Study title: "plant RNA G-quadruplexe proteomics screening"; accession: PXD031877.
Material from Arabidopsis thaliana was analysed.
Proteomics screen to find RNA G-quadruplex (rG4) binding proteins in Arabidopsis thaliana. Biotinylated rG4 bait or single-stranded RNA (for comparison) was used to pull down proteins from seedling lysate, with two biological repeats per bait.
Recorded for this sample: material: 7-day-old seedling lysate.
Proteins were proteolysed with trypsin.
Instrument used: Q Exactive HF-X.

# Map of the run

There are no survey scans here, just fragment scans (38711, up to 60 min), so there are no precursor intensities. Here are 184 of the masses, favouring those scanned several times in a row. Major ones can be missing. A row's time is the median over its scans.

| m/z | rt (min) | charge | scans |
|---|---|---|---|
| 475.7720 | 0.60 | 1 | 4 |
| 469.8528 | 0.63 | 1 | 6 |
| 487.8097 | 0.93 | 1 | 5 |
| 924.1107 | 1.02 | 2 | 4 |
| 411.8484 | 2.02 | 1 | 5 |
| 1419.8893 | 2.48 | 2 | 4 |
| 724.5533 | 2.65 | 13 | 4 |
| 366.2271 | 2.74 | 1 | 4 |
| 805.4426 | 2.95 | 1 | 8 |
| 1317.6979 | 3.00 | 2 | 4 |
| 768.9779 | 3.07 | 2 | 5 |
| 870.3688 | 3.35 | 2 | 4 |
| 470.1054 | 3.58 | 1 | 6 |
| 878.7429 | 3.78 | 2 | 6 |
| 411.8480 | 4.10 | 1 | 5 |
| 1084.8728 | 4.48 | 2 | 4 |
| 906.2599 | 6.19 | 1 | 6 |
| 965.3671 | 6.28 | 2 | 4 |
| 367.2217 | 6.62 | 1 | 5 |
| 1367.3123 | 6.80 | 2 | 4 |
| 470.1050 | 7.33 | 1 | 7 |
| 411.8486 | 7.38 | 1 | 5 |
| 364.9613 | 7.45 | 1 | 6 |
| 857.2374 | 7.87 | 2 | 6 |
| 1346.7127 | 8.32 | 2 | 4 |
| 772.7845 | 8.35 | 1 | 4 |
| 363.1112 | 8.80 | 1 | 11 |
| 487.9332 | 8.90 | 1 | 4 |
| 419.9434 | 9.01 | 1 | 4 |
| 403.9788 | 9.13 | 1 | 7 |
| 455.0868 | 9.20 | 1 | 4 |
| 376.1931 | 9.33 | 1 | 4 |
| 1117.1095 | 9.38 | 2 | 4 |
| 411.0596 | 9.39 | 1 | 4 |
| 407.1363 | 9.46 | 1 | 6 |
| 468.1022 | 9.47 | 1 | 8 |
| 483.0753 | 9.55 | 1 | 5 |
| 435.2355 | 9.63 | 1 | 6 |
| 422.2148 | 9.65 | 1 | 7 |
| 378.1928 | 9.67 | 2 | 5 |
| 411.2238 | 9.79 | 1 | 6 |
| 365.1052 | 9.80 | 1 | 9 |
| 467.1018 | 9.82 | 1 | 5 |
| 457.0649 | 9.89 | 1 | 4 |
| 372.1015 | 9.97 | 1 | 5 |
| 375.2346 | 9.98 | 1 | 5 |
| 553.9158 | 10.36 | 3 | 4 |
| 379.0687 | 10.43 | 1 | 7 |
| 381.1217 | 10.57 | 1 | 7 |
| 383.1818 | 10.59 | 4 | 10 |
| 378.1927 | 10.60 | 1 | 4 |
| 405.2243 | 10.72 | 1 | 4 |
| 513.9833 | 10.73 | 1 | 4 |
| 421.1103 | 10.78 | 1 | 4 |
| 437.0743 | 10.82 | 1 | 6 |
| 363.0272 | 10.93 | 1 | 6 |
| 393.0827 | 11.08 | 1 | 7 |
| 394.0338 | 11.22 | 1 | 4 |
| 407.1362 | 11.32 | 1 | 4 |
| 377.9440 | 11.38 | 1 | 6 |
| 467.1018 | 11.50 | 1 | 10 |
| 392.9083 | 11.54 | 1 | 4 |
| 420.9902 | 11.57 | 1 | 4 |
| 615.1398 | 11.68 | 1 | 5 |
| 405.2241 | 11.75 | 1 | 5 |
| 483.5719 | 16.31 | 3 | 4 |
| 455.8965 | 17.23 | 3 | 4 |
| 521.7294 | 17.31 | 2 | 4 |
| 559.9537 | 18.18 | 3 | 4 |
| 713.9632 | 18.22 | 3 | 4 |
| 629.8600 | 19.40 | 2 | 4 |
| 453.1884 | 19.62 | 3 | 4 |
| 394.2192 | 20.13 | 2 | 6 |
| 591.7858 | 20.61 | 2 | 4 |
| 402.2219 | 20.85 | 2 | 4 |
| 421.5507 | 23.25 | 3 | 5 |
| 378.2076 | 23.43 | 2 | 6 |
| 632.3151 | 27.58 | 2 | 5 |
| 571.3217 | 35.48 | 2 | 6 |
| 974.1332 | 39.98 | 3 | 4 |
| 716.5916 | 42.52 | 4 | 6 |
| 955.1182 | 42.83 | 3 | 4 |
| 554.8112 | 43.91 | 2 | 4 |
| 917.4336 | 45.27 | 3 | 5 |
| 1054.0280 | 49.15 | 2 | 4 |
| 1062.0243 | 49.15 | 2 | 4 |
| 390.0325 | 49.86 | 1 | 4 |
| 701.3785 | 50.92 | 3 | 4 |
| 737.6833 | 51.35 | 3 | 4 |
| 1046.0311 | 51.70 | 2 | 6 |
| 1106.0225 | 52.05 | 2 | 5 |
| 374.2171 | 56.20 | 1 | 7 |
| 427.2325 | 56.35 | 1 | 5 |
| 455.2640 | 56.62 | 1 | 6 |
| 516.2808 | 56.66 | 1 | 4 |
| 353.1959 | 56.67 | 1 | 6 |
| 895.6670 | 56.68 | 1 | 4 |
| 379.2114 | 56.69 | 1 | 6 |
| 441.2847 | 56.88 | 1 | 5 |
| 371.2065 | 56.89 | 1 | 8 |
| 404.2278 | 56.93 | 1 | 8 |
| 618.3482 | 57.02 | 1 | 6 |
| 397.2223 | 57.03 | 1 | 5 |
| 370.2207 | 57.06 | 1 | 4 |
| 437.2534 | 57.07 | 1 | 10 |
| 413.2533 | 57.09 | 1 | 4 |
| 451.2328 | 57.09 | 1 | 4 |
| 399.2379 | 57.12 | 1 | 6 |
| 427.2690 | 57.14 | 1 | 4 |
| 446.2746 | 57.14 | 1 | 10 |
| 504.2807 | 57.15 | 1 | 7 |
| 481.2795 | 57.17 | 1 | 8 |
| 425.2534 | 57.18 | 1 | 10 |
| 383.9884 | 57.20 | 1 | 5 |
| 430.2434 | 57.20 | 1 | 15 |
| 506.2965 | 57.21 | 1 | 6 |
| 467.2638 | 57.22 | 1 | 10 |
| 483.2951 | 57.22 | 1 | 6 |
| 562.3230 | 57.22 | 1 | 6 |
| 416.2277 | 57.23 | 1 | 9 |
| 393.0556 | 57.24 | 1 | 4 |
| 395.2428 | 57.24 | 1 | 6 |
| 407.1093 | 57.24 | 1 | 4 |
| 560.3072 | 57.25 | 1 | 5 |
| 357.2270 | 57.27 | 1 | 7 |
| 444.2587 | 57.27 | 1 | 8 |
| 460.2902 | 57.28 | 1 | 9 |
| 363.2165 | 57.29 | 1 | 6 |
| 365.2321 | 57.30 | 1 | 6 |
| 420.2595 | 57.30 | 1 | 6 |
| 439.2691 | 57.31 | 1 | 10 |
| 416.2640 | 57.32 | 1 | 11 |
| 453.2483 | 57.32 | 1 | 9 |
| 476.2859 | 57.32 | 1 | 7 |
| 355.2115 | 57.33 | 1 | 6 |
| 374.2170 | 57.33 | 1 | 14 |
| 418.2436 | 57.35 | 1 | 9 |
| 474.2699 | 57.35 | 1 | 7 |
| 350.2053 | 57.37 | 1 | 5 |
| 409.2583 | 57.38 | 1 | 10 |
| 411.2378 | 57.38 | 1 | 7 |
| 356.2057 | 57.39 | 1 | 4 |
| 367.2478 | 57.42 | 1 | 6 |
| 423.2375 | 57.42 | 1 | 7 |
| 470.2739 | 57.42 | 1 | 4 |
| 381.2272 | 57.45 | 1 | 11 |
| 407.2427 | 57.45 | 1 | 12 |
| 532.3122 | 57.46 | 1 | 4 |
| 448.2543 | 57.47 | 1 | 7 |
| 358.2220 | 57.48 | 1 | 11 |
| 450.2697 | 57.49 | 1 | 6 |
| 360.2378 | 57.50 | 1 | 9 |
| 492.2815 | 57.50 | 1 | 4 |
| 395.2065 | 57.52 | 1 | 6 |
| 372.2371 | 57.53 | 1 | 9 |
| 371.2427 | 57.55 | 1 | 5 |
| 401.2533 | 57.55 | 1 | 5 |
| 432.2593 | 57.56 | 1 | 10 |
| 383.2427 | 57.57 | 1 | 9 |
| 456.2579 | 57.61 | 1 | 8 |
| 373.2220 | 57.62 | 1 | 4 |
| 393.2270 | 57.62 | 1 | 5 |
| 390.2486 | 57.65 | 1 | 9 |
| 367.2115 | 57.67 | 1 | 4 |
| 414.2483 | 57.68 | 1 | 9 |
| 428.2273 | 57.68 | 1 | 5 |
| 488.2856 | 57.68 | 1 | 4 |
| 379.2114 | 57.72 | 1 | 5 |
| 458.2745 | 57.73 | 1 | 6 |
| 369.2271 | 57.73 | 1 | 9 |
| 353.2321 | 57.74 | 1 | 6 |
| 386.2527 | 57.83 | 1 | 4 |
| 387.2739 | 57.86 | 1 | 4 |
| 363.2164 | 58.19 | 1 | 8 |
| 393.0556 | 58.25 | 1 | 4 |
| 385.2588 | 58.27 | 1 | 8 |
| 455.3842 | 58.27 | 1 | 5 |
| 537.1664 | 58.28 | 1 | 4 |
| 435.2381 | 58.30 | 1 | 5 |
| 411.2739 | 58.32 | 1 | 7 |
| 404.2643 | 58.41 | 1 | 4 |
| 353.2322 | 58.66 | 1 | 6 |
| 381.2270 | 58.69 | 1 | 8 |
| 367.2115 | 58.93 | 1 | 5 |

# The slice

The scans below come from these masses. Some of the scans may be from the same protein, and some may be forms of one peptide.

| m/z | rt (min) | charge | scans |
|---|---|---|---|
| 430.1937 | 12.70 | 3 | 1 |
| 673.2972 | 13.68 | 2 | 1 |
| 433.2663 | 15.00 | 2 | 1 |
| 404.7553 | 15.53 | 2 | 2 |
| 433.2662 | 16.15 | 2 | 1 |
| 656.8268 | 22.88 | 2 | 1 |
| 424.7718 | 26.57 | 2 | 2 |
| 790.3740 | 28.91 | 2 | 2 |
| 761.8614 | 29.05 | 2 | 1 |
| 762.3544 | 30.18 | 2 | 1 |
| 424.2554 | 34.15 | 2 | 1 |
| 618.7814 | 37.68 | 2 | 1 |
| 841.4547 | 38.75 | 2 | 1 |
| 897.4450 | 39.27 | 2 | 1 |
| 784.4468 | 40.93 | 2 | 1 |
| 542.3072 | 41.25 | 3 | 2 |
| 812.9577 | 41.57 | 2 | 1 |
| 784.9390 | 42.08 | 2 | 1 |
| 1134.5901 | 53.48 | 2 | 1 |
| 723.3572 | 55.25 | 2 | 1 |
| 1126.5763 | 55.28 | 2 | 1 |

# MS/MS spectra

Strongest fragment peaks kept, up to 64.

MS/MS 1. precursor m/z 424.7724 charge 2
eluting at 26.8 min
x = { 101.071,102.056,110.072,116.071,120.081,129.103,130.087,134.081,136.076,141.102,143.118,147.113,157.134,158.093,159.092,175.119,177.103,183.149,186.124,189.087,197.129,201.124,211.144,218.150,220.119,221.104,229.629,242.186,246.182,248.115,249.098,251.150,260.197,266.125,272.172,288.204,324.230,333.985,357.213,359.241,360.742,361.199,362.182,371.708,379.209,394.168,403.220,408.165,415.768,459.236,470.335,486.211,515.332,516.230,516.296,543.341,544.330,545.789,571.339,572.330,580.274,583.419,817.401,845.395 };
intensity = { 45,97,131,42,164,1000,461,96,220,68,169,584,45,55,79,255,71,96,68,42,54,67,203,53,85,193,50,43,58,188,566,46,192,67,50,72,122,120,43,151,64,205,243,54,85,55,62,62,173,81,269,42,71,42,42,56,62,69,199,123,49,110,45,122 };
Possible peptides:
* QHLPLIK - secure
Assigned peaks: y1 147.11, y2 260.20, y4 470.34, y5 583.42, y6++ 360.74, b2 266.13, b3 379.21, y1-H2O 129.10, y1-NH3 130.09, y2-H2O 242.19, b2-H2O 248.12, b2-NH3 249.10, b3-H2O 361.20, b3-NH3 362.18, b4-NH3 459.24, b4-H2O++ 229.63, b5-H2O 571.34, a1 101.07, precursor-H2O++ 415.77, LP-CO internal 183.15, LP internal 211.14, HL internal 251.15, LPL internal 324.23, immonium H 110.07

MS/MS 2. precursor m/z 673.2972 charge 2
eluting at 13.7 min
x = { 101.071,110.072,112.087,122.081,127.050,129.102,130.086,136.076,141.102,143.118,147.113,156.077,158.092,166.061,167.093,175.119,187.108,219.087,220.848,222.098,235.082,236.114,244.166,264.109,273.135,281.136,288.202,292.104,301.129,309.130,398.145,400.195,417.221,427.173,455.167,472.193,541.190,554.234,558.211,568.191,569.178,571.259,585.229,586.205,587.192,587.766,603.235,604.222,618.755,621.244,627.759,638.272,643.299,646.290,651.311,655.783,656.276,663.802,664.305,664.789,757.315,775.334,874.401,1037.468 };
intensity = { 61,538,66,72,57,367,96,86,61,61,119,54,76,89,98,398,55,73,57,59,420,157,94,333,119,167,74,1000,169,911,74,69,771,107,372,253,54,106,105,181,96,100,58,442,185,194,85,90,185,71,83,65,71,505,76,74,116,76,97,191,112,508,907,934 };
Possible peptides:
* [Carbamidomethyl]-NHYVEGGDAGNR - favoured
Protein: Large ribosomal subunit protein uL30y (RPL7B, P60040) (or a close relative), if the peptide is right
Assigned peaks: y1 175.12, y4 417.22, y7 646.29, y8 775.33, y9 874.40, y10 1037.47, y11++ 587.77, b2 309.13, b3 472.19, b4 571.26, y1-NH3 158.09, y4-NH3 400.20, b2-NH3 292.10, b3-NH3 455.17, b4-NH3 554.23, a2 281.14, precursor-NH3++ 664.79, HY-CO internal 273.14, HY internal 301.13, immonium H 110.07, immonium R-NH3 112.09, immonium Y 136.08

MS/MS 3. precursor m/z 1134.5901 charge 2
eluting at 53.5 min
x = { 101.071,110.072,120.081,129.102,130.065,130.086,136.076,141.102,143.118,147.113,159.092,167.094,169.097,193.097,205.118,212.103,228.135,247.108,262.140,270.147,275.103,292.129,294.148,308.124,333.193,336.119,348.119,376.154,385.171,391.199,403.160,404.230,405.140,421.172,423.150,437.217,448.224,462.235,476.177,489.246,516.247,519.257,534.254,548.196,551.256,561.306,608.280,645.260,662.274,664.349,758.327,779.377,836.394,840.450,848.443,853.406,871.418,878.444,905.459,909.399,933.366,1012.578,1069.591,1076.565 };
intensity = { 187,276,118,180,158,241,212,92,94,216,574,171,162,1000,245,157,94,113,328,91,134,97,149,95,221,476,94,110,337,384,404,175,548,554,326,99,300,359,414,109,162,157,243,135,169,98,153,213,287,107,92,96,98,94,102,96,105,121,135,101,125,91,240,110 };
Possible peptides:
* EYQIIDM[Oxidation]LIGPTLKDEVM[Oxidation]K - probable
Protein: Small ribosomal subunit protein uS5x (RPS2C, P49688)
Assigned peaks: y1 147.11, y2 294.15, y9 1076.57, b3 421.17, b4 534.25, b7 909.40, y1-H2O 129.10, y1-NH3 130.09, y10-CH4SO 1069.59, b2-H2O 275.10, b3-H2O 403.16, b4-H2O 516.25, immonium Q 101.07, immonium Y 136.08

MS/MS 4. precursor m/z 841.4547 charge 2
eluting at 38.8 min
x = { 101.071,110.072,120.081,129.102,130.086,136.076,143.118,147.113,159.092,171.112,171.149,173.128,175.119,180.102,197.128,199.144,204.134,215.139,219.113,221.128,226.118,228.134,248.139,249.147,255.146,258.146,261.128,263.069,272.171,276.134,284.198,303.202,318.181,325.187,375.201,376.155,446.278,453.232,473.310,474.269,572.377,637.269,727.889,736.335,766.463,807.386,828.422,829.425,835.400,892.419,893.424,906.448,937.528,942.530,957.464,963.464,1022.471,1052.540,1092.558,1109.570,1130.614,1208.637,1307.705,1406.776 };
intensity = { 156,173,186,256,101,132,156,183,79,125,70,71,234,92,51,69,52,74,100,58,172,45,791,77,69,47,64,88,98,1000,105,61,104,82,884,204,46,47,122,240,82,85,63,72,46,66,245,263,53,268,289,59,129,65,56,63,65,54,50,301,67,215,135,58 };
Possible peptides:
* [Carbamidomethyl]-AFVVVGDGNGHVGLGVK - favoured
Protein: Small ribosomal subunit protein uS5x (RPS2C, P49688) (or a close relative), if the peptide is right
Assigned peaks: y1 147.11, y3 303.20, y5 473.31, y6 572.38, y8 766.46, y10 937.53, y11 1052.54, y12 1109.57, y13 1208.64, y14 1307.71, y15 1406.78, b2 276.13, b3 375.20, b4 474.27, y1-H2O 129.10, y1-NH3 130.09, a1 101.07, a2 248.14, a4 446.28, GL-CO internal 143.12, GL internal 171.11, VV-CO internal 171.15, VV internal 199.14, GLG internal 228.13, immonium H 110.07, immonium F 120.08

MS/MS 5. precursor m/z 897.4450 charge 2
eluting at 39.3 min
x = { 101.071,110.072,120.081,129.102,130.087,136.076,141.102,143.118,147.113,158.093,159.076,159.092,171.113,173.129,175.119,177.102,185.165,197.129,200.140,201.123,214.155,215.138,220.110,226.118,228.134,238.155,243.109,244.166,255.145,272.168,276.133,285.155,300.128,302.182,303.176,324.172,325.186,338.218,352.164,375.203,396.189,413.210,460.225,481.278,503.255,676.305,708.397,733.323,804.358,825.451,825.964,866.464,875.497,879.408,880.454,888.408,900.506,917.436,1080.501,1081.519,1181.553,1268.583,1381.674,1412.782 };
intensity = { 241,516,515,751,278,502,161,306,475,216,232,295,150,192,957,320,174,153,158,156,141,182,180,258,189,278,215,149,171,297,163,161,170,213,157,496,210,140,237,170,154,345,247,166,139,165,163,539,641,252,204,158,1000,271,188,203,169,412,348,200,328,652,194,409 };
Possible peptides:
* LGNQLSTYLAGSEGNNR - secure
Protein: Zinc finger CCCH domain-containing protein 40 (At3g21810, Q93XW7)
Assigned peaks: y1 175.12, y4 460.23, y6 676.31, y7 733.32, y8 804.36, y9 917.44, y10 1080.50, y11 1181.55, y12 1268.58, y13 1381.67, b2 171.11, b3 285.16, b4 413.21, y1-NH3 158.09, b4-NH3 396.19, a2 143.12, GNQ internal 300.13, immonium Q 101.07, immonium Y 136.08

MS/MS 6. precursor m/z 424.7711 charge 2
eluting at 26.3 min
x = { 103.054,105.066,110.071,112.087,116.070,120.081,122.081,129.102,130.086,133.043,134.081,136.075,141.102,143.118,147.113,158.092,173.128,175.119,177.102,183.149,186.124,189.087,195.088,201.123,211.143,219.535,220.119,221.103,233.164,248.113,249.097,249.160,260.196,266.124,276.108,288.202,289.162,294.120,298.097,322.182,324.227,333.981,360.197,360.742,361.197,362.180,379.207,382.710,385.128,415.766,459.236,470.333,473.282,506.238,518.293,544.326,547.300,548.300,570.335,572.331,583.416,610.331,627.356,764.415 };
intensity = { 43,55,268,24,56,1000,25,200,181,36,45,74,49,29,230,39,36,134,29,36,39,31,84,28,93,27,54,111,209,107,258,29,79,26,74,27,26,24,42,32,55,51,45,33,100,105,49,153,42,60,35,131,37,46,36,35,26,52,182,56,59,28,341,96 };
The same precursor as scan 1. The peaks in common include that scan's b2, b3, y1, y2, y4, y5 and y6++.
Possible peptides:
* QHLPLIK - secure
Assigned peaks: y1 147.11, y2 260.20, y4 470.33, y5 583.42, y6++ 360.74, b2 266.12, b3 379.21, y1-H2O 129.10, y1-NH3 130.09, b2-H2O 248.11, b2-NH3 249.10, b3-H2O 361.20, b3-NH3 362.18, b4-NH3 459.24, precursor-H2O++ 415.77, LPL internal 324.23, immonium H 110.07
Likely interfering peptide: FLSC[Carbamidomethyl]HGPLANR (3+), giving y1 175.12, y2 289.16, y3 360.20, y4 473.28, y5 570.34, y6 627.36, y7 764.42

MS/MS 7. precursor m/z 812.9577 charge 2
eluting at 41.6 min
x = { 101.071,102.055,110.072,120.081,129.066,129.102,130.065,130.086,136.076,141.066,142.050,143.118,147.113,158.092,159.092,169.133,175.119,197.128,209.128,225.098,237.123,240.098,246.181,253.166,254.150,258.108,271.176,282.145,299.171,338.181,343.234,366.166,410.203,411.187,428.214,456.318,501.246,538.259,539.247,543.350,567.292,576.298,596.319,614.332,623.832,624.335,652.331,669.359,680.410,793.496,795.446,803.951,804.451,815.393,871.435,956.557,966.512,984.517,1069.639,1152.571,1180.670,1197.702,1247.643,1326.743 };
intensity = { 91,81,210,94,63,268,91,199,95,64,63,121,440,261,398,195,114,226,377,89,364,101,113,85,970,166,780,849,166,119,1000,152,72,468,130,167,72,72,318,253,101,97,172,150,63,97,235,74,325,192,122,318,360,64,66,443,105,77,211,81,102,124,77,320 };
Possible peptides: none found

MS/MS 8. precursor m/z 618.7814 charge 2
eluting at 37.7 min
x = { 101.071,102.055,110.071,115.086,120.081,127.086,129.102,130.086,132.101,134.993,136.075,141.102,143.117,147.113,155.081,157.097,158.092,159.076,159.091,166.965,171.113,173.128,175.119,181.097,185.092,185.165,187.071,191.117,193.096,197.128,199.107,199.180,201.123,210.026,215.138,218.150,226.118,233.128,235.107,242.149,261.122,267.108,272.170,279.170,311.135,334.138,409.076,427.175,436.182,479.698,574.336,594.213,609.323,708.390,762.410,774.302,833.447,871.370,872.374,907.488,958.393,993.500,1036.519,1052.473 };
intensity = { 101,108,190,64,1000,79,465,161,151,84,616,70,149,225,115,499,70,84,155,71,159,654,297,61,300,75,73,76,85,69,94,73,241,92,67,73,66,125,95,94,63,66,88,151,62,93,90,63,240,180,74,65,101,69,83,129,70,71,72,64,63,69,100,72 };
Possible peptides: no reliable match

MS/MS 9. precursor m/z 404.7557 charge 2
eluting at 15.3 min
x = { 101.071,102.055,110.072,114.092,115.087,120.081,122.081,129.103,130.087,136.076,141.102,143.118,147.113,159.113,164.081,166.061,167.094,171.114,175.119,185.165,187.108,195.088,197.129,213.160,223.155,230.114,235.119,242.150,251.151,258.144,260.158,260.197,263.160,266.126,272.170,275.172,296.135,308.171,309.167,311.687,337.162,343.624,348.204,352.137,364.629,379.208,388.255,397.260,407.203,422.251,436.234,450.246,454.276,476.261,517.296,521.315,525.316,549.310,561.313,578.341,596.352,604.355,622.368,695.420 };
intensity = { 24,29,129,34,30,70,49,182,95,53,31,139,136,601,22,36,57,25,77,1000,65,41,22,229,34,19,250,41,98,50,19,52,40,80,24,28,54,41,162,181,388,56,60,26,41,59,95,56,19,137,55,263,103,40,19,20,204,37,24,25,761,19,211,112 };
Possible peptides:
* LVAAGHIK - secure
Protein: Small ribosomal subunit protein uS5x (RPS2C, P49688)
Assigned peaks: y1 147.11, y2 260.20, y3 397.26, y4 454.28, y5 525.32, y5++ 263.16, y6 596.35, y7 695.42, b2 213.16, b6 549.31, y1-H2O 129.10, y1-NH3 130.09, a2 185.17, VA-CO internal 143.12, GH-CO internal 167.09, VA internal 171.11, GH internal 195.09, HI-CO internal 223.16, VAA internal 242.15, HI internal 251.15, AGH internal 266.13, GHI internal 308.17, AAGH internal 337.16, AGHI internal 379.21, immonium H 110.07

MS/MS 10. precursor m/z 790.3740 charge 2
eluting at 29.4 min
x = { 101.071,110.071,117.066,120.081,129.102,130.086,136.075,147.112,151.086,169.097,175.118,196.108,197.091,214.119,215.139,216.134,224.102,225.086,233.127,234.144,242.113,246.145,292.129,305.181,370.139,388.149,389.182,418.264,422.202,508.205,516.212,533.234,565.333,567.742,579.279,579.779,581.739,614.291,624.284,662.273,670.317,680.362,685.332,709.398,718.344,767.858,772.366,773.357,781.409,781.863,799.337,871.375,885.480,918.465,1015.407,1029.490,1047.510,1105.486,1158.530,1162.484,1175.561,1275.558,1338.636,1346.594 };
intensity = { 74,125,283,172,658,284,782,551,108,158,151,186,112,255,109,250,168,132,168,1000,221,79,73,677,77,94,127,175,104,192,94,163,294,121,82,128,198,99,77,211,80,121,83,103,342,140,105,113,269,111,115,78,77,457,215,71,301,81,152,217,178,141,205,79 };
Possible peptides:
* [Carbamidomethyl]-SPYQEHTDFLASK - probable
Protein: Small ribosomal subunit protein uS5x (RPS2C, P49688)
Assigned peaks: y1 147.11, y2 234.14, y3 305.18, y4 418.26, y5 565.33, y6 680.36, y7 781.41, y8 918.47, y9 1047.51, y10 1175.56, y11 1338.64, y12++ 718.34, b2 242.11, b4 533.23, b5 662.27, b6 799.34, b8 1015.41, b8++ 508.21, b9 1162.48, b9++ 581.74, b10 1275.56, b11 1346.59, y1-H2O 129.10, y1-NH3 130.09, y2-H2O 216.13, y9-H2O 1029.49, y10-NH3 1158.53, y10-H2O++ 579.28, y10-NH3++ 579.78, b2-H2O 224.10, b4-NH3 516.21, a1 117.07, a2 214.12, precursor-NH3++ 781.86, YQ internal 292.13, PYQ internal 389.18, immonium Q 101.07, immonium H 110.07, immonium F 120.08, immonium Y 136.08

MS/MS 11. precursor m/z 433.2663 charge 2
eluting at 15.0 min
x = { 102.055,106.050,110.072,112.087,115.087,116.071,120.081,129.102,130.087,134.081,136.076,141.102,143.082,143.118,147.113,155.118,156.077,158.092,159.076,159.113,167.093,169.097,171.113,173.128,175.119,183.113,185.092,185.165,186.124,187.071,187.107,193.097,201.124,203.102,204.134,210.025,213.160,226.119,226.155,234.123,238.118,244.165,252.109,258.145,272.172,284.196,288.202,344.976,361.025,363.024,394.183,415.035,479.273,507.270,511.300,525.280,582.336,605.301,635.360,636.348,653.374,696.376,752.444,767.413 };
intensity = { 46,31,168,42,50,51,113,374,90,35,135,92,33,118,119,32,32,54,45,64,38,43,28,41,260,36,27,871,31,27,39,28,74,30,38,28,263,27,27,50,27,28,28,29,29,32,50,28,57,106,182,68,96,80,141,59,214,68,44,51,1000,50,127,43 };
Against scan 9, the neutral mass is about 57.02 Da heavier. Recurring here: scan 9's b2 and y1. Shifted by that mass: that scan's y4 to 511.30, y5 to 582.34, y6 to 653.37, y7 to 752.44.
Possible peptides:
* LVAAGH[Carbamidomethyl]IK - favoured
Protein: Small ribosomal subunit protein uS5x (RPS2C, P49688), if the peptide is right
Assigned peaks: y1 147.11, y4 511.30, y5 582.34, y6 653.37, y7 752.44, b2 213.16, b3 284.20, y1-H2O 129.10, y1-NH3 130.09, y6-NH3 636.35, a2 185.17, AA-CO internal 115.09, AA internal 143.08, VA-CO internal 143.12, VA internal 171.11, GH[Carbamidomethyl] internal 252.11, AAGH[Carbamidomethyl] internal 394.18, immonium H 110.07

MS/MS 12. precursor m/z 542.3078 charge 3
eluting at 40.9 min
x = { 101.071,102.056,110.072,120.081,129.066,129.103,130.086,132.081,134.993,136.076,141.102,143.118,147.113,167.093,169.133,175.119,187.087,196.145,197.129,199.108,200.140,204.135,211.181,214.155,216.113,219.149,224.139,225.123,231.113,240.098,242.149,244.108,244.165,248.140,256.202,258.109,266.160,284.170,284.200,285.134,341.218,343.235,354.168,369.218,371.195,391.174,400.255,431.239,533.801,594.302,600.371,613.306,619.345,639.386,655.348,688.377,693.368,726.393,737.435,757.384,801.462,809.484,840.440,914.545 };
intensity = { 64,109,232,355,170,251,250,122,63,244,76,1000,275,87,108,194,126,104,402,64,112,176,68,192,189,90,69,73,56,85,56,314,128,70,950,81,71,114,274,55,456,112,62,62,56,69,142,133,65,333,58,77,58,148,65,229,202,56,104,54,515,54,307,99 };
Possible peptides: no reliable match

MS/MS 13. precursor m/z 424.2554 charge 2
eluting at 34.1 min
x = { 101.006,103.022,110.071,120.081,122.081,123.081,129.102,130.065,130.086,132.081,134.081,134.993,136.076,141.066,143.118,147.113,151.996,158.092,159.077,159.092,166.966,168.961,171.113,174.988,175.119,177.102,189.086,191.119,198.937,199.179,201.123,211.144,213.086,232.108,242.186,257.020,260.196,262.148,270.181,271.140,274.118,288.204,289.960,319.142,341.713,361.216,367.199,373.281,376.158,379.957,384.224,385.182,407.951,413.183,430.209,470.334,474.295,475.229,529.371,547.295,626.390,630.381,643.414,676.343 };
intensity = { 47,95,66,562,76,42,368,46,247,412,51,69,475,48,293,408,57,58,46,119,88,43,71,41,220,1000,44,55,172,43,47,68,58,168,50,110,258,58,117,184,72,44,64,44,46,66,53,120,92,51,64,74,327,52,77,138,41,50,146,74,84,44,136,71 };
Possible peptides:
* [Carbamidomethyl]-FNGVILK - probable
Protein: Large ribosomal subunit protein eL18y (RPL18B, P42791)
Assigned peaks: y1 147.11, y2 260.20, y3 373.28, y5 529.37, y6 643.41, b2 319.14, b3 376.16, b4 475.23, y1-H2O 129.10, y1-NH3 130.09, y2-H2O 242.19, y6-NH3 626.39, a1 177.10, GVI internal 270.18, NGV internal 271.14, NGVI internal 384.22, immonium F 120.08

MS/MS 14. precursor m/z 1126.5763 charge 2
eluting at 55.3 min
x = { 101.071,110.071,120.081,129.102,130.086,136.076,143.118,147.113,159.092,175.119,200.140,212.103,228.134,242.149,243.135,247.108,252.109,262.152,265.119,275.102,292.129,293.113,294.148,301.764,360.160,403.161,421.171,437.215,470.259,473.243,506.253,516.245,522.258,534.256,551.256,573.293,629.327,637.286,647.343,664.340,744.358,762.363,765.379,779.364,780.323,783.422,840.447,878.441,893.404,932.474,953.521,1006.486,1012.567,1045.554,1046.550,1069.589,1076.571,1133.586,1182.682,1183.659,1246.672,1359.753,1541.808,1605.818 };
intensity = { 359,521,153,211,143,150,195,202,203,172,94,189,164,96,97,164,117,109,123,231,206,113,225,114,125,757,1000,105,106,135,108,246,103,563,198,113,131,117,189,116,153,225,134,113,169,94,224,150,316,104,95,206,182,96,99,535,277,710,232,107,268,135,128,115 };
Relative to scan 3, the neutral mass is about 16.03 Da lighter. The peaks in common include scan 3's b3, b4, y1, y2 and y9.
Possible peptides:
* EYQIIDMLIGPTLKDEVM[Oxidation]K - probable
Protein: Small ribosomal subunit protein uS5x (RPS2C, P49688)
Assigned peaks: y1 147.11, y2 294.15, y4 522.26, y5 637.29, y6 765.38, y9 1076.57, y10 1133.59, y11 1246.67, y12 1359.75, y14 1605.82, b2 293.11, b3 421.17, b4 534.26, b5 647.34, b6 762.36, b7 893.40, b8 1006.49, y1-H2O 129.10, y1-NH3 130.09, y9-CH4SO 1012.57, y10-CH4SO 1069.59, b2-H2O 275.10, b3-H2O 403.16, b4-H2O 516.25, b5-H2O 629.33, b6-H2O 744.36, a2 265.12, QI internal 242.15, YQ internal 292.13, IDM internal 360.16, QIID internal 470.26, IIDM internal 473.24, immonium Q 101.07, immonium Y 136.08

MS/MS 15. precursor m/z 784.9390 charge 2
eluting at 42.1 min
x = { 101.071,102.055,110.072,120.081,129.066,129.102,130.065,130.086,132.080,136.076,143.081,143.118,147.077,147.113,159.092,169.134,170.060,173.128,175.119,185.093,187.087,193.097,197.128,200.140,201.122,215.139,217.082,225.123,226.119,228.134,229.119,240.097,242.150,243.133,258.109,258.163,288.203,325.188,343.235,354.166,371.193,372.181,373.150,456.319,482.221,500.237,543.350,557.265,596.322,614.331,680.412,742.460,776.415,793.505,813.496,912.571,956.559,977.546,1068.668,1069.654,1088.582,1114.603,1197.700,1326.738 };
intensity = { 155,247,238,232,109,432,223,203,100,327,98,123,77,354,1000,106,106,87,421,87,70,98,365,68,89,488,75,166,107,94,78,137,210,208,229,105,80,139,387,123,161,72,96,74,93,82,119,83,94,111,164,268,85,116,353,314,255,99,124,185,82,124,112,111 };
Possible peptides:
* Q[Deamidated]IEQIYLHSLPVK - probable
Protein: Small ribosomal subunit protein uS5x (RPS2C, P49688)
Assigned peaks: y1 147.11, y3 343.24, y4 456.32, y5 543.35, y6 680.41, y7 793.51, y8 956.56, y9 1069.65, y10 1197.70, y11 1326.74, b2 243.13, b3 372.18, b4 500.24, y1-H2O 129.10, y1-NH3 130.09, b2-H2O 225.12, b3-H2O 354.17, b4-H2O 482.22, a1 102.06, a2 215.14, IEQ internal 371.19, immonium Q 101.07, immonium H 110.07, immonium Y 136.08

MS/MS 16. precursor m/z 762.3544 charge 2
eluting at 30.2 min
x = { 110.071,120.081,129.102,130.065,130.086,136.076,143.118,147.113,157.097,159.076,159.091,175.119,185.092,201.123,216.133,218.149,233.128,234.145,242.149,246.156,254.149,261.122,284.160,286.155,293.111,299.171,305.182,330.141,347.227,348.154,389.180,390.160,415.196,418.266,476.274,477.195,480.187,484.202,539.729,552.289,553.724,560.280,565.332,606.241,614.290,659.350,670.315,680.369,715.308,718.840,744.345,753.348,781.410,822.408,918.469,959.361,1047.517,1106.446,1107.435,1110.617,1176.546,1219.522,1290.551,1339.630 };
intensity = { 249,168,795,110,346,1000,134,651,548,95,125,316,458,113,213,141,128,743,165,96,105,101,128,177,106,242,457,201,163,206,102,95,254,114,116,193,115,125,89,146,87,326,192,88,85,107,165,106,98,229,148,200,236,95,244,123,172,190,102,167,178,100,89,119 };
Against scan 10, the neutral mass is about 56.04 Da lighter. The peaks in common include scan 10's y2, y3, y4, y5, y6, y7, y8 and y9. Shifted by that mass, divided by the ion's charge: that scan's b4 to 477.20, b5 to 606.24, b8 to 959.36, b8++ to 480.19, b9 to 1106.45.
Possible peptides:
* SPYQ[Deamidated]EHTDFLASK - secure
Protein: Small ribosomal subunit protein uS5x (RPS2C, P49688)
Assigned peaks: y1 147.11, y2 234.15, y3 305.18, y4 418.27, y5 565.33, y6 680.37, y7 781.41, y8 918.47, y9 1047.52, y10 1176.55, y11 1339.63, y11++ 670.32, y12++ 718.84, b2 185.09, b3 348.15, b4 477.20, b5 606.24, b8 959.36, b8++ 480.19, b9 1106.45, b9++ 553.72, b10 1219.52, b11 1290.55, y1-H2O 129.10, y1-NH3 130.09, y2-H2O 216.13, b3-H2O 330.14, a2 157.10, precursor-H2O++ 753.35, AS internal 159.08, PY-CO internal 233.13, PY internal 261.12, YQ[Deamidated] internal 293.11, immonium H 110.07, immonium F 120.08, immonium Y 136.08

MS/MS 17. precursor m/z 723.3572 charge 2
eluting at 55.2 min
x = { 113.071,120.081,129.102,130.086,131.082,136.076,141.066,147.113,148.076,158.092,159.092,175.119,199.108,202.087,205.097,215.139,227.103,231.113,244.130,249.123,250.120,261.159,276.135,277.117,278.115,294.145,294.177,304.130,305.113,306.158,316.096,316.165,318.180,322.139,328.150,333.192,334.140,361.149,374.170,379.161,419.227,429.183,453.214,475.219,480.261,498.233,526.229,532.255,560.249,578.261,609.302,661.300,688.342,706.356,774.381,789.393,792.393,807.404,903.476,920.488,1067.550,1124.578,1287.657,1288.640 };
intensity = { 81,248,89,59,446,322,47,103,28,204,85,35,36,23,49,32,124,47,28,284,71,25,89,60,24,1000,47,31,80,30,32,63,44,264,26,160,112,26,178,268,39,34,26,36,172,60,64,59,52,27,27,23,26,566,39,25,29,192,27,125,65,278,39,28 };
Possible peptides:
* [Carbamidomethyl]-TYGFLTPEFWK - favoured
Protein: Small ribosomal subunit protein uS5x (RPS2C, P49688) (or a close relative), if the peptide is right
Assigned peaks: y1 147.11, y2 333.19, y3 480.26, y4 609.30, y5 706.36, y6 807.40, y7 920.49, y8 1067.55, y9 1124.58, b2 322.14, b3 379.16, b4 526.23, y1-H2O 129.10, y1-NH3 130.09, y2-NH3 316.17, y5-H2O 688.34, y6-H2O 789.39, b2-H2O 304.13, b3-H2O 361.15, a1 131.08, a2 294.15, a4 498.23, TP internal 199.11, GF internal 205.10, LT internal 215.14, PE internal 227.10, EF-CO internal 249.12, FL internal 261.16, EF internal 277.12, GFL internal 318.18, TPE internal 328.15, PEF internal 374.17, GFLT internal 419.23, TPEF internal 475.22, PEFW internal 560.25, immonium F 120.08, immonium Y 136.08, immonium W 159.09

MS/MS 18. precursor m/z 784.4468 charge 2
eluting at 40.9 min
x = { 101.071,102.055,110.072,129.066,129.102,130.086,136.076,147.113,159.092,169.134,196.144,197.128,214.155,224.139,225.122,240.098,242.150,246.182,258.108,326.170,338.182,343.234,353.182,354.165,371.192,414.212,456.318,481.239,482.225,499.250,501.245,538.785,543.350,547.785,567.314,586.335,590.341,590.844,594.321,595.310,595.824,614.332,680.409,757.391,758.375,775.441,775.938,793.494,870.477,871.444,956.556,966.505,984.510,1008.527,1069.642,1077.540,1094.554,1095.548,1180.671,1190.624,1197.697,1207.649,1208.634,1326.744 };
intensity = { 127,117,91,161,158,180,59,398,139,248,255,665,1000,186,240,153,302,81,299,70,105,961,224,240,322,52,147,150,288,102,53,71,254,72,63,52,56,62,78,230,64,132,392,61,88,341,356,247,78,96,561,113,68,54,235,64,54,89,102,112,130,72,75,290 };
Relative to scan 15, this peptide measures about 0.98 Da lighter. Shared peaks include that scan's y4, y5, y6, y7, y8, y9, y10 and y11. Moved by the same mass: scan 15's b2 to 242.15, b3 to 371.19, b4 to 499.25.
Possible peptides:
* QIEQIYLHSLPVK - secure
Protein: Small ribosomal subunit protein uS5x (RPS2C, P49688)
Assigned peaks: y1 147.11, y2 246.18, y3 343.23, y4 456.32, y5 543.35, y6 680.41, y7 793.49, y8 956.56, y9 1069.64, y10 1197.70, y11 1326.74, b2 242.15, b3 371.19, b4 499.25, y1-H2O 129.10, y1-NH3 130.09, y10-NH3 1180.67, y10-NH3++ 590.84, b2-H2O 224.14, b2-NH3 225.12, b3-H2O 353.18, b3-NH3 354.17, b4-H2O 481.24, b4-NH3 482.23, b5-H2O 594.32, b5-NH3 595.31, b6-H2O 757.39, b6-NH3 758.38, b7-H2O 870.48, b9-H2O 1094.55, b9-NH3 1095.55, b9-H2O++ 547.79, b10-H2O 1207.65, b10-NH3 1208.63, a1 101.07, a2 214.16, precursor-H2O++ 775.44, precursor-NH3++ 775.94, PV-CO internal 169.13, PV internal 197.13, EQ-H2O internal 240.10, EQ internal 258.11, LHS internal 338.18, YLH internal 414.21, YLHS internal 501.25, immonium E 102.06, immonium H 110.07, immonium Y 136.08

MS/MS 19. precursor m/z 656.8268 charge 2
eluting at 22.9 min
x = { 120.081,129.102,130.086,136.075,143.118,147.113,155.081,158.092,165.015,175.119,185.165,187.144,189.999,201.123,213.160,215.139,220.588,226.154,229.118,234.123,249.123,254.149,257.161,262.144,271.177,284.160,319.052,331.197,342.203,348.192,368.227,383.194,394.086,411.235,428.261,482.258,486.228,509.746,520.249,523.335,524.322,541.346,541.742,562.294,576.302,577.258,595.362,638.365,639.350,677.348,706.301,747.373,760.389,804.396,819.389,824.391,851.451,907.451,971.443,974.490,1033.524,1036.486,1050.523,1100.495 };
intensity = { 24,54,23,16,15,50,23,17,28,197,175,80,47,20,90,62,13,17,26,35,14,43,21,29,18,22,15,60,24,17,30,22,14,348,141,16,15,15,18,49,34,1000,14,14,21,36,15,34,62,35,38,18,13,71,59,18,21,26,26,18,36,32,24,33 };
Possible peptides:
* LVEFM[Oxidation]TGKEDK - secure
Protein: Large ribosomal subunit protein eL18y (RPL18B, P42791)
Assigned peaks: y1 147.11, y2 262.14, y5 576.30, y6 677.35, y7 824.39, y8 971.44, y8++ 486.23, y9 1100.50, b2 213.16, b3 342.20, y1-H2O 129.10, y1-NH3 130.09, y7-CH4SO 760.39, y8-CH4SO 907.45, y9-H2O++ 541.74, a2 185.17, immonium F 120.08

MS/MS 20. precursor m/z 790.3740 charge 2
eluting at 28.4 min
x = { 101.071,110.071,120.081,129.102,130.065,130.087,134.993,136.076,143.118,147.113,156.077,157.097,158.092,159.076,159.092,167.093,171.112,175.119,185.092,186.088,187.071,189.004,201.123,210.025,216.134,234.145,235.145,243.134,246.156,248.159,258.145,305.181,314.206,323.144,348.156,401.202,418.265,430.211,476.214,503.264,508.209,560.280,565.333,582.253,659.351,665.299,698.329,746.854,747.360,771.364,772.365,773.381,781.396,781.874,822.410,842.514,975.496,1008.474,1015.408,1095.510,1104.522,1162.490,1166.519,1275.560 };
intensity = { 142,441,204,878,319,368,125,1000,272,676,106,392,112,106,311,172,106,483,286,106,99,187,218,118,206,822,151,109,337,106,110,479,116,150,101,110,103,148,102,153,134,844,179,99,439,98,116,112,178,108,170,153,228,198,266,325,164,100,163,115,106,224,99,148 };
Same precursor as scan 10. A modification may sit on another residue here, which would move the fragments between the two sites. The peaks in common include scan 10's b8++, b9, b10, y1, y2, y3, y4 and y5.
Possible peptides:
* SPYQEH[Carbamidomethyl]TDFLASK - favoured
Protein: Small ribosomal subunit protein uS5x (RPS2C, P49688), if the peptide is right
Assigned peaks: y1 147.11, y2 234.15, y3 305.18, y4 418.27, y5 565.33, y8 975.50, y9 1104.52, y11++ 698.33, y12++ 746.85, b2 185.09, b3 348.16, b4 476.21, b8 1015.41, b8++ 508.21, b9 1162.49, b10 1275.56, y1-H2O 129.10, y1-NH3 130.09, y2-H2O 216.13, a2 157.10, AS internal 159.08, immonium Q 101.07, immonium H 110.07, immonium F 120.08, immonium Y 136.08, y12++ isotope 747.36

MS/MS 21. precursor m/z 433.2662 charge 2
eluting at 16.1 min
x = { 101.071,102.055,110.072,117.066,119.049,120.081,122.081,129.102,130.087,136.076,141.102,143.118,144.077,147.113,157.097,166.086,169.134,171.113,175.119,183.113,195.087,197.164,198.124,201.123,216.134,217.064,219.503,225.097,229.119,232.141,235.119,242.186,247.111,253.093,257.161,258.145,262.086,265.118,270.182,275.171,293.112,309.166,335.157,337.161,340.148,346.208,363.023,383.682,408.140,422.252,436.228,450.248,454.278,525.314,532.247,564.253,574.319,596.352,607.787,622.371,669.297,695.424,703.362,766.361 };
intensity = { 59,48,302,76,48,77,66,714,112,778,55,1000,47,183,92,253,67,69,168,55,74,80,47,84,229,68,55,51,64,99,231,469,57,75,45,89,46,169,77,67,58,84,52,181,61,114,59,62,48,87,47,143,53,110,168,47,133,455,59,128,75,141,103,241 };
Compared with scan 9, the neutral mass is about 57.02 Da heavier. Recurring here: that scan's y1, y4, y5, y6 and y7. Moved by the same mass: that scan's b2 to 270.18.
Possible peptides:
* [Carbamidomethyl]-LVAAGHIK - probable
Protein: Small ribosomal subunit protein uS5x (RPS2C, P49688)
Assigned peaks: y1 147.11, y4 454.28, y5 525.31, y6 596.35, y7 695.42, b1 171.11, b2 270.18, y1-H2O 129.10, y1-NH3 130.09, a1 143.12, a2 242.19, AAGH internal 337.16, immonium H 110.07

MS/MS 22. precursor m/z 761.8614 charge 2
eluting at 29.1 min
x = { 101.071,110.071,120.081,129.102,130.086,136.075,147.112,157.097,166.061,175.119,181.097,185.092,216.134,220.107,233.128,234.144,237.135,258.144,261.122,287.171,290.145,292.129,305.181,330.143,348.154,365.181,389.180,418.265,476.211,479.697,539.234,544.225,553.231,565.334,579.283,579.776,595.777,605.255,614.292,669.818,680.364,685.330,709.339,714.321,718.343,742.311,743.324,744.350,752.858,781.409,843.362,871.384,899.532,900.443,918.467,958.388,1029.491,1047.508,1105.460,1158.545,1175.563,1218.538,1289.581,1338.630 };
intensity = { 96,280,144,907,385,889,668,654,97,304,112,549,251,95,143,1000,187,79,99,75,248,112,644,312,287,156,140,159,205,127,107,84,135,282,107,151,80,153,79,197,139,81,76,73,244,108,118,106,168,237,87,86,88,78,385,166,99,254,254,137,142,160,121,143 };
Compared with scan 10, this peptide measures about 57.03 Da lighter. Shared peaks include scan 10's y5, y6, y7, y8, y9, y10, y11 and y12++. Moved by the same mass: that scan's b2 to 185.09, b4 to 476.21, b5 to 605.26, b6 to 742.31, b8 to 958.39.
Possible peptides:
* SPYQEHTDFLASK - secure
Protein: Small ribosomal subunit protein uS5x (RPS2C, P49688)
Assigned peaks: y1 147.11, y2 234.14, y3 305.18, y4 418.27, y5 565.33, y6 680.36, y7 781.41, y8 918.47, y9 1047.51, y10 1175.56, y11 1338.63, y11++ 669.82, y12++ 718.34, b2 185.09, b3 348.15, b4 476.21, b5 605.26, b6 742.31, b7 843.36, b8 958.39, b8++ 479.70, b9 1105.46, b9++ 553.23, b10 1218.54, b11 1289.58, y1-H2O 129.10, y1-NH3 130.09, y2-H2O 216.13, y3-H2O 287.17, y9-H2O 1029.49, y10-NH3 1158.55, y10-H2O++ 579.28, y10-NH3++ 579.78, y12-H2O++ 709.34, b3-H2O 330.14, b9-H2O++ 544.23, a2 157.10, a6 714.32, precursor-H2O++ 752.86, PY-CO internal 233.13, PY internal 261.12, YQ internal 292.13, PYQ internal 389.18, immonium Q 101.07, immonium H 110.07, immonium F 120.08, immonium Y 136.08

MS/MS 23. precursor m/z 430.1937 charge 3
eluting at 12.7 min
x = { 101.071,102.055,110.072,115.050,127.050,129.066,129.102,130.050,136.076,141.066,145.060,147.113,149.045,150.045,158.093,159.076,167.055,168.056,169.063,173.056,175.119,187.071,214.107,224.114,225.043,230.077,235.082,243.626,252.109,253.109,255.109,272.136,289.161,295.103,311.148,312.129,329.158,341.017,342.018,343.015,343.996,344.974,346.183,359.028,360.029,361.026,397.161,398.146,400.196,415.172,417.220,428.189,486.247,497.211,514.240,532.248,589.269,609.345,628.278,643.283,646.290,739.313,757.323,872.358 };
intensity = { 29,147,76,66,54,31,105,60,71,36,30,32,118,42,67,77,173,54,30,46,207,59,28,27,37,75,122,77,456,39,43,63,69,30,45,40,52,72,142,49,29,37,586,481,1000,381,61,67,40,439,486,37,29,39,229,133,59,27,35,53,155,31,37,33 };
Possible peptides:
* NHYVEGGDAGNR - secure
Protein: Large ribosomal subunit protein uL30y (RPL7B, P60040) (or a close relative)
Assigned peaks: y1 175.12, y2 289.16, y3 346.18, y4 417.22, y5 532.25, y6 589.27, y7 646.29, b2 252.11, b3 415.17, b4 514.24, b5 643.28, b7 757.32, b8 872.36, y1-NH3 158.09, y2-NH3 272.14, y3-NH3 329.16, y4-NH3 400.20, y7-H2O 628.28, b2-NH3 235.08, b3-H2O 397.16, b3-NH3 398.15, b4-NH3 497.21, b7-H2O 739.31, a2 224.11, a4 486.25, AG-CO internal 101.07, GG internal 115.05, AG internal 129.07, GD-CO internal 145.06, EG-CO internal 159.08, GD internal 173.06, EG internal 187.07, GGD internal 230.08, immonium E 102.06, immonium H 110.07, immonium Y 136.08

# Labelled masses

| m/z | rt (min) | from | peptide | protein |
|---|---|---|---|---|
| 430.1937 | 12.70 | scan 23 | NHYVEGGDAGNR | RPL7B (or a close relative) |
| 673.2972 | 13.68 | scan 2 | [Carbamidomethyl]-NHYVEGGDAGNR (uncertain) | RPL7B (or a close relative), if the peptide is right |
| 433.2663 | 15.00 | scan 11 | LVAAGH[Carbamidomethyl]IK (uncertain) | RPS2C, if the peptide is right |
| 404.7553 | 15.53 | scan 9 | LVAAGHIK | RPS2C |
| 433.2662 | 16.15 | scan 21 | [Carbamidomethyl]-LVAAGHIK | RPS2C |
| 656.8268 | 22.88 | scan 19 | LVEFM[Oxidation]TGKEDK | RPL18B |
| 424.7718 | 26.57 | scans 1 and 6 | QHLPLIK | - |
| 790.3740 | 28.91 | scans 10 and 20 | [Carbamidomethyl]-SPYQEHTDFLASK | RPS2C |
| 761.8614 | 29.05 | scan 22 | SPYQEHTDFLASK | RPS2C |
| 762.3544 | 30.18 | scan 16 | SPYQ[Deamidated]EHTDFLASK | RPS2C |
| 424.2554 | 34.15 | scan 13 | [Carbamidomethyl]-FNGVILK | RPL18B |
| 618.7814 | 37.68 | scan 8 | not assigned | - |
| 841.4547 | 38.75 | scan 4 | [Carbamidomethyl]-AFVVVGDGNGHVGLGVK (uncertain) | RPS2C (or a close relative), if the peptide is right |
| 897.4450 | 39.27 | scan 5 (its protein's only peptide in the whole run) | LGNQLSTYLAGSEGNNR | At3g21810 (rests on one peptide) |
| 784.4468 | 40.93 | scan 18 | QIEQIYLHSLPVK | RPS2C |
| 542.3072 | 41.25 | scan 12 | not assigned | - |
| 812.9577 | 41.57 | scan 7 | not assigned | - |
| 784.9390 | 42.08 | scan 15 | Q[Deamidated]IEQIYLHSLPVK | RPS2C |
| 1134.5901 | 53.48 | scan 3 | EYQIIDM[Oxidation]LIGPTLKDEVM[Oxidation]K | RPS2C |
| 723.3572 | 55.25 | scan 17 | [Carbamidomethyl]-TYGFLTPEFWK (uncertain) | RPS2C (or a close relative), if the peptide is right |
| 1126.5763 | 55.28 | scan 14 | EYQIIDMLIGPTLKDEVM[Oxidation]K | RPS2C |

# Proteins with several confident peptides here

- Scans 3, 9, 10, 14, 15, 16, 18, 21 and 22: 4 peptides of Small ribosomal subunit protein uS5x (RPS2C, P49688). These scans cover residues 63-102 and 258-270 of its 285 residues. Scans 4, 11, 17 and 20 may belong here too.
- Scans 13 and 19: 2 peptides of Large ribosomal subunit protein eL18y (RPL18B, P42791). These scans cover residues 44-50 and 67-77 of its 187 residues.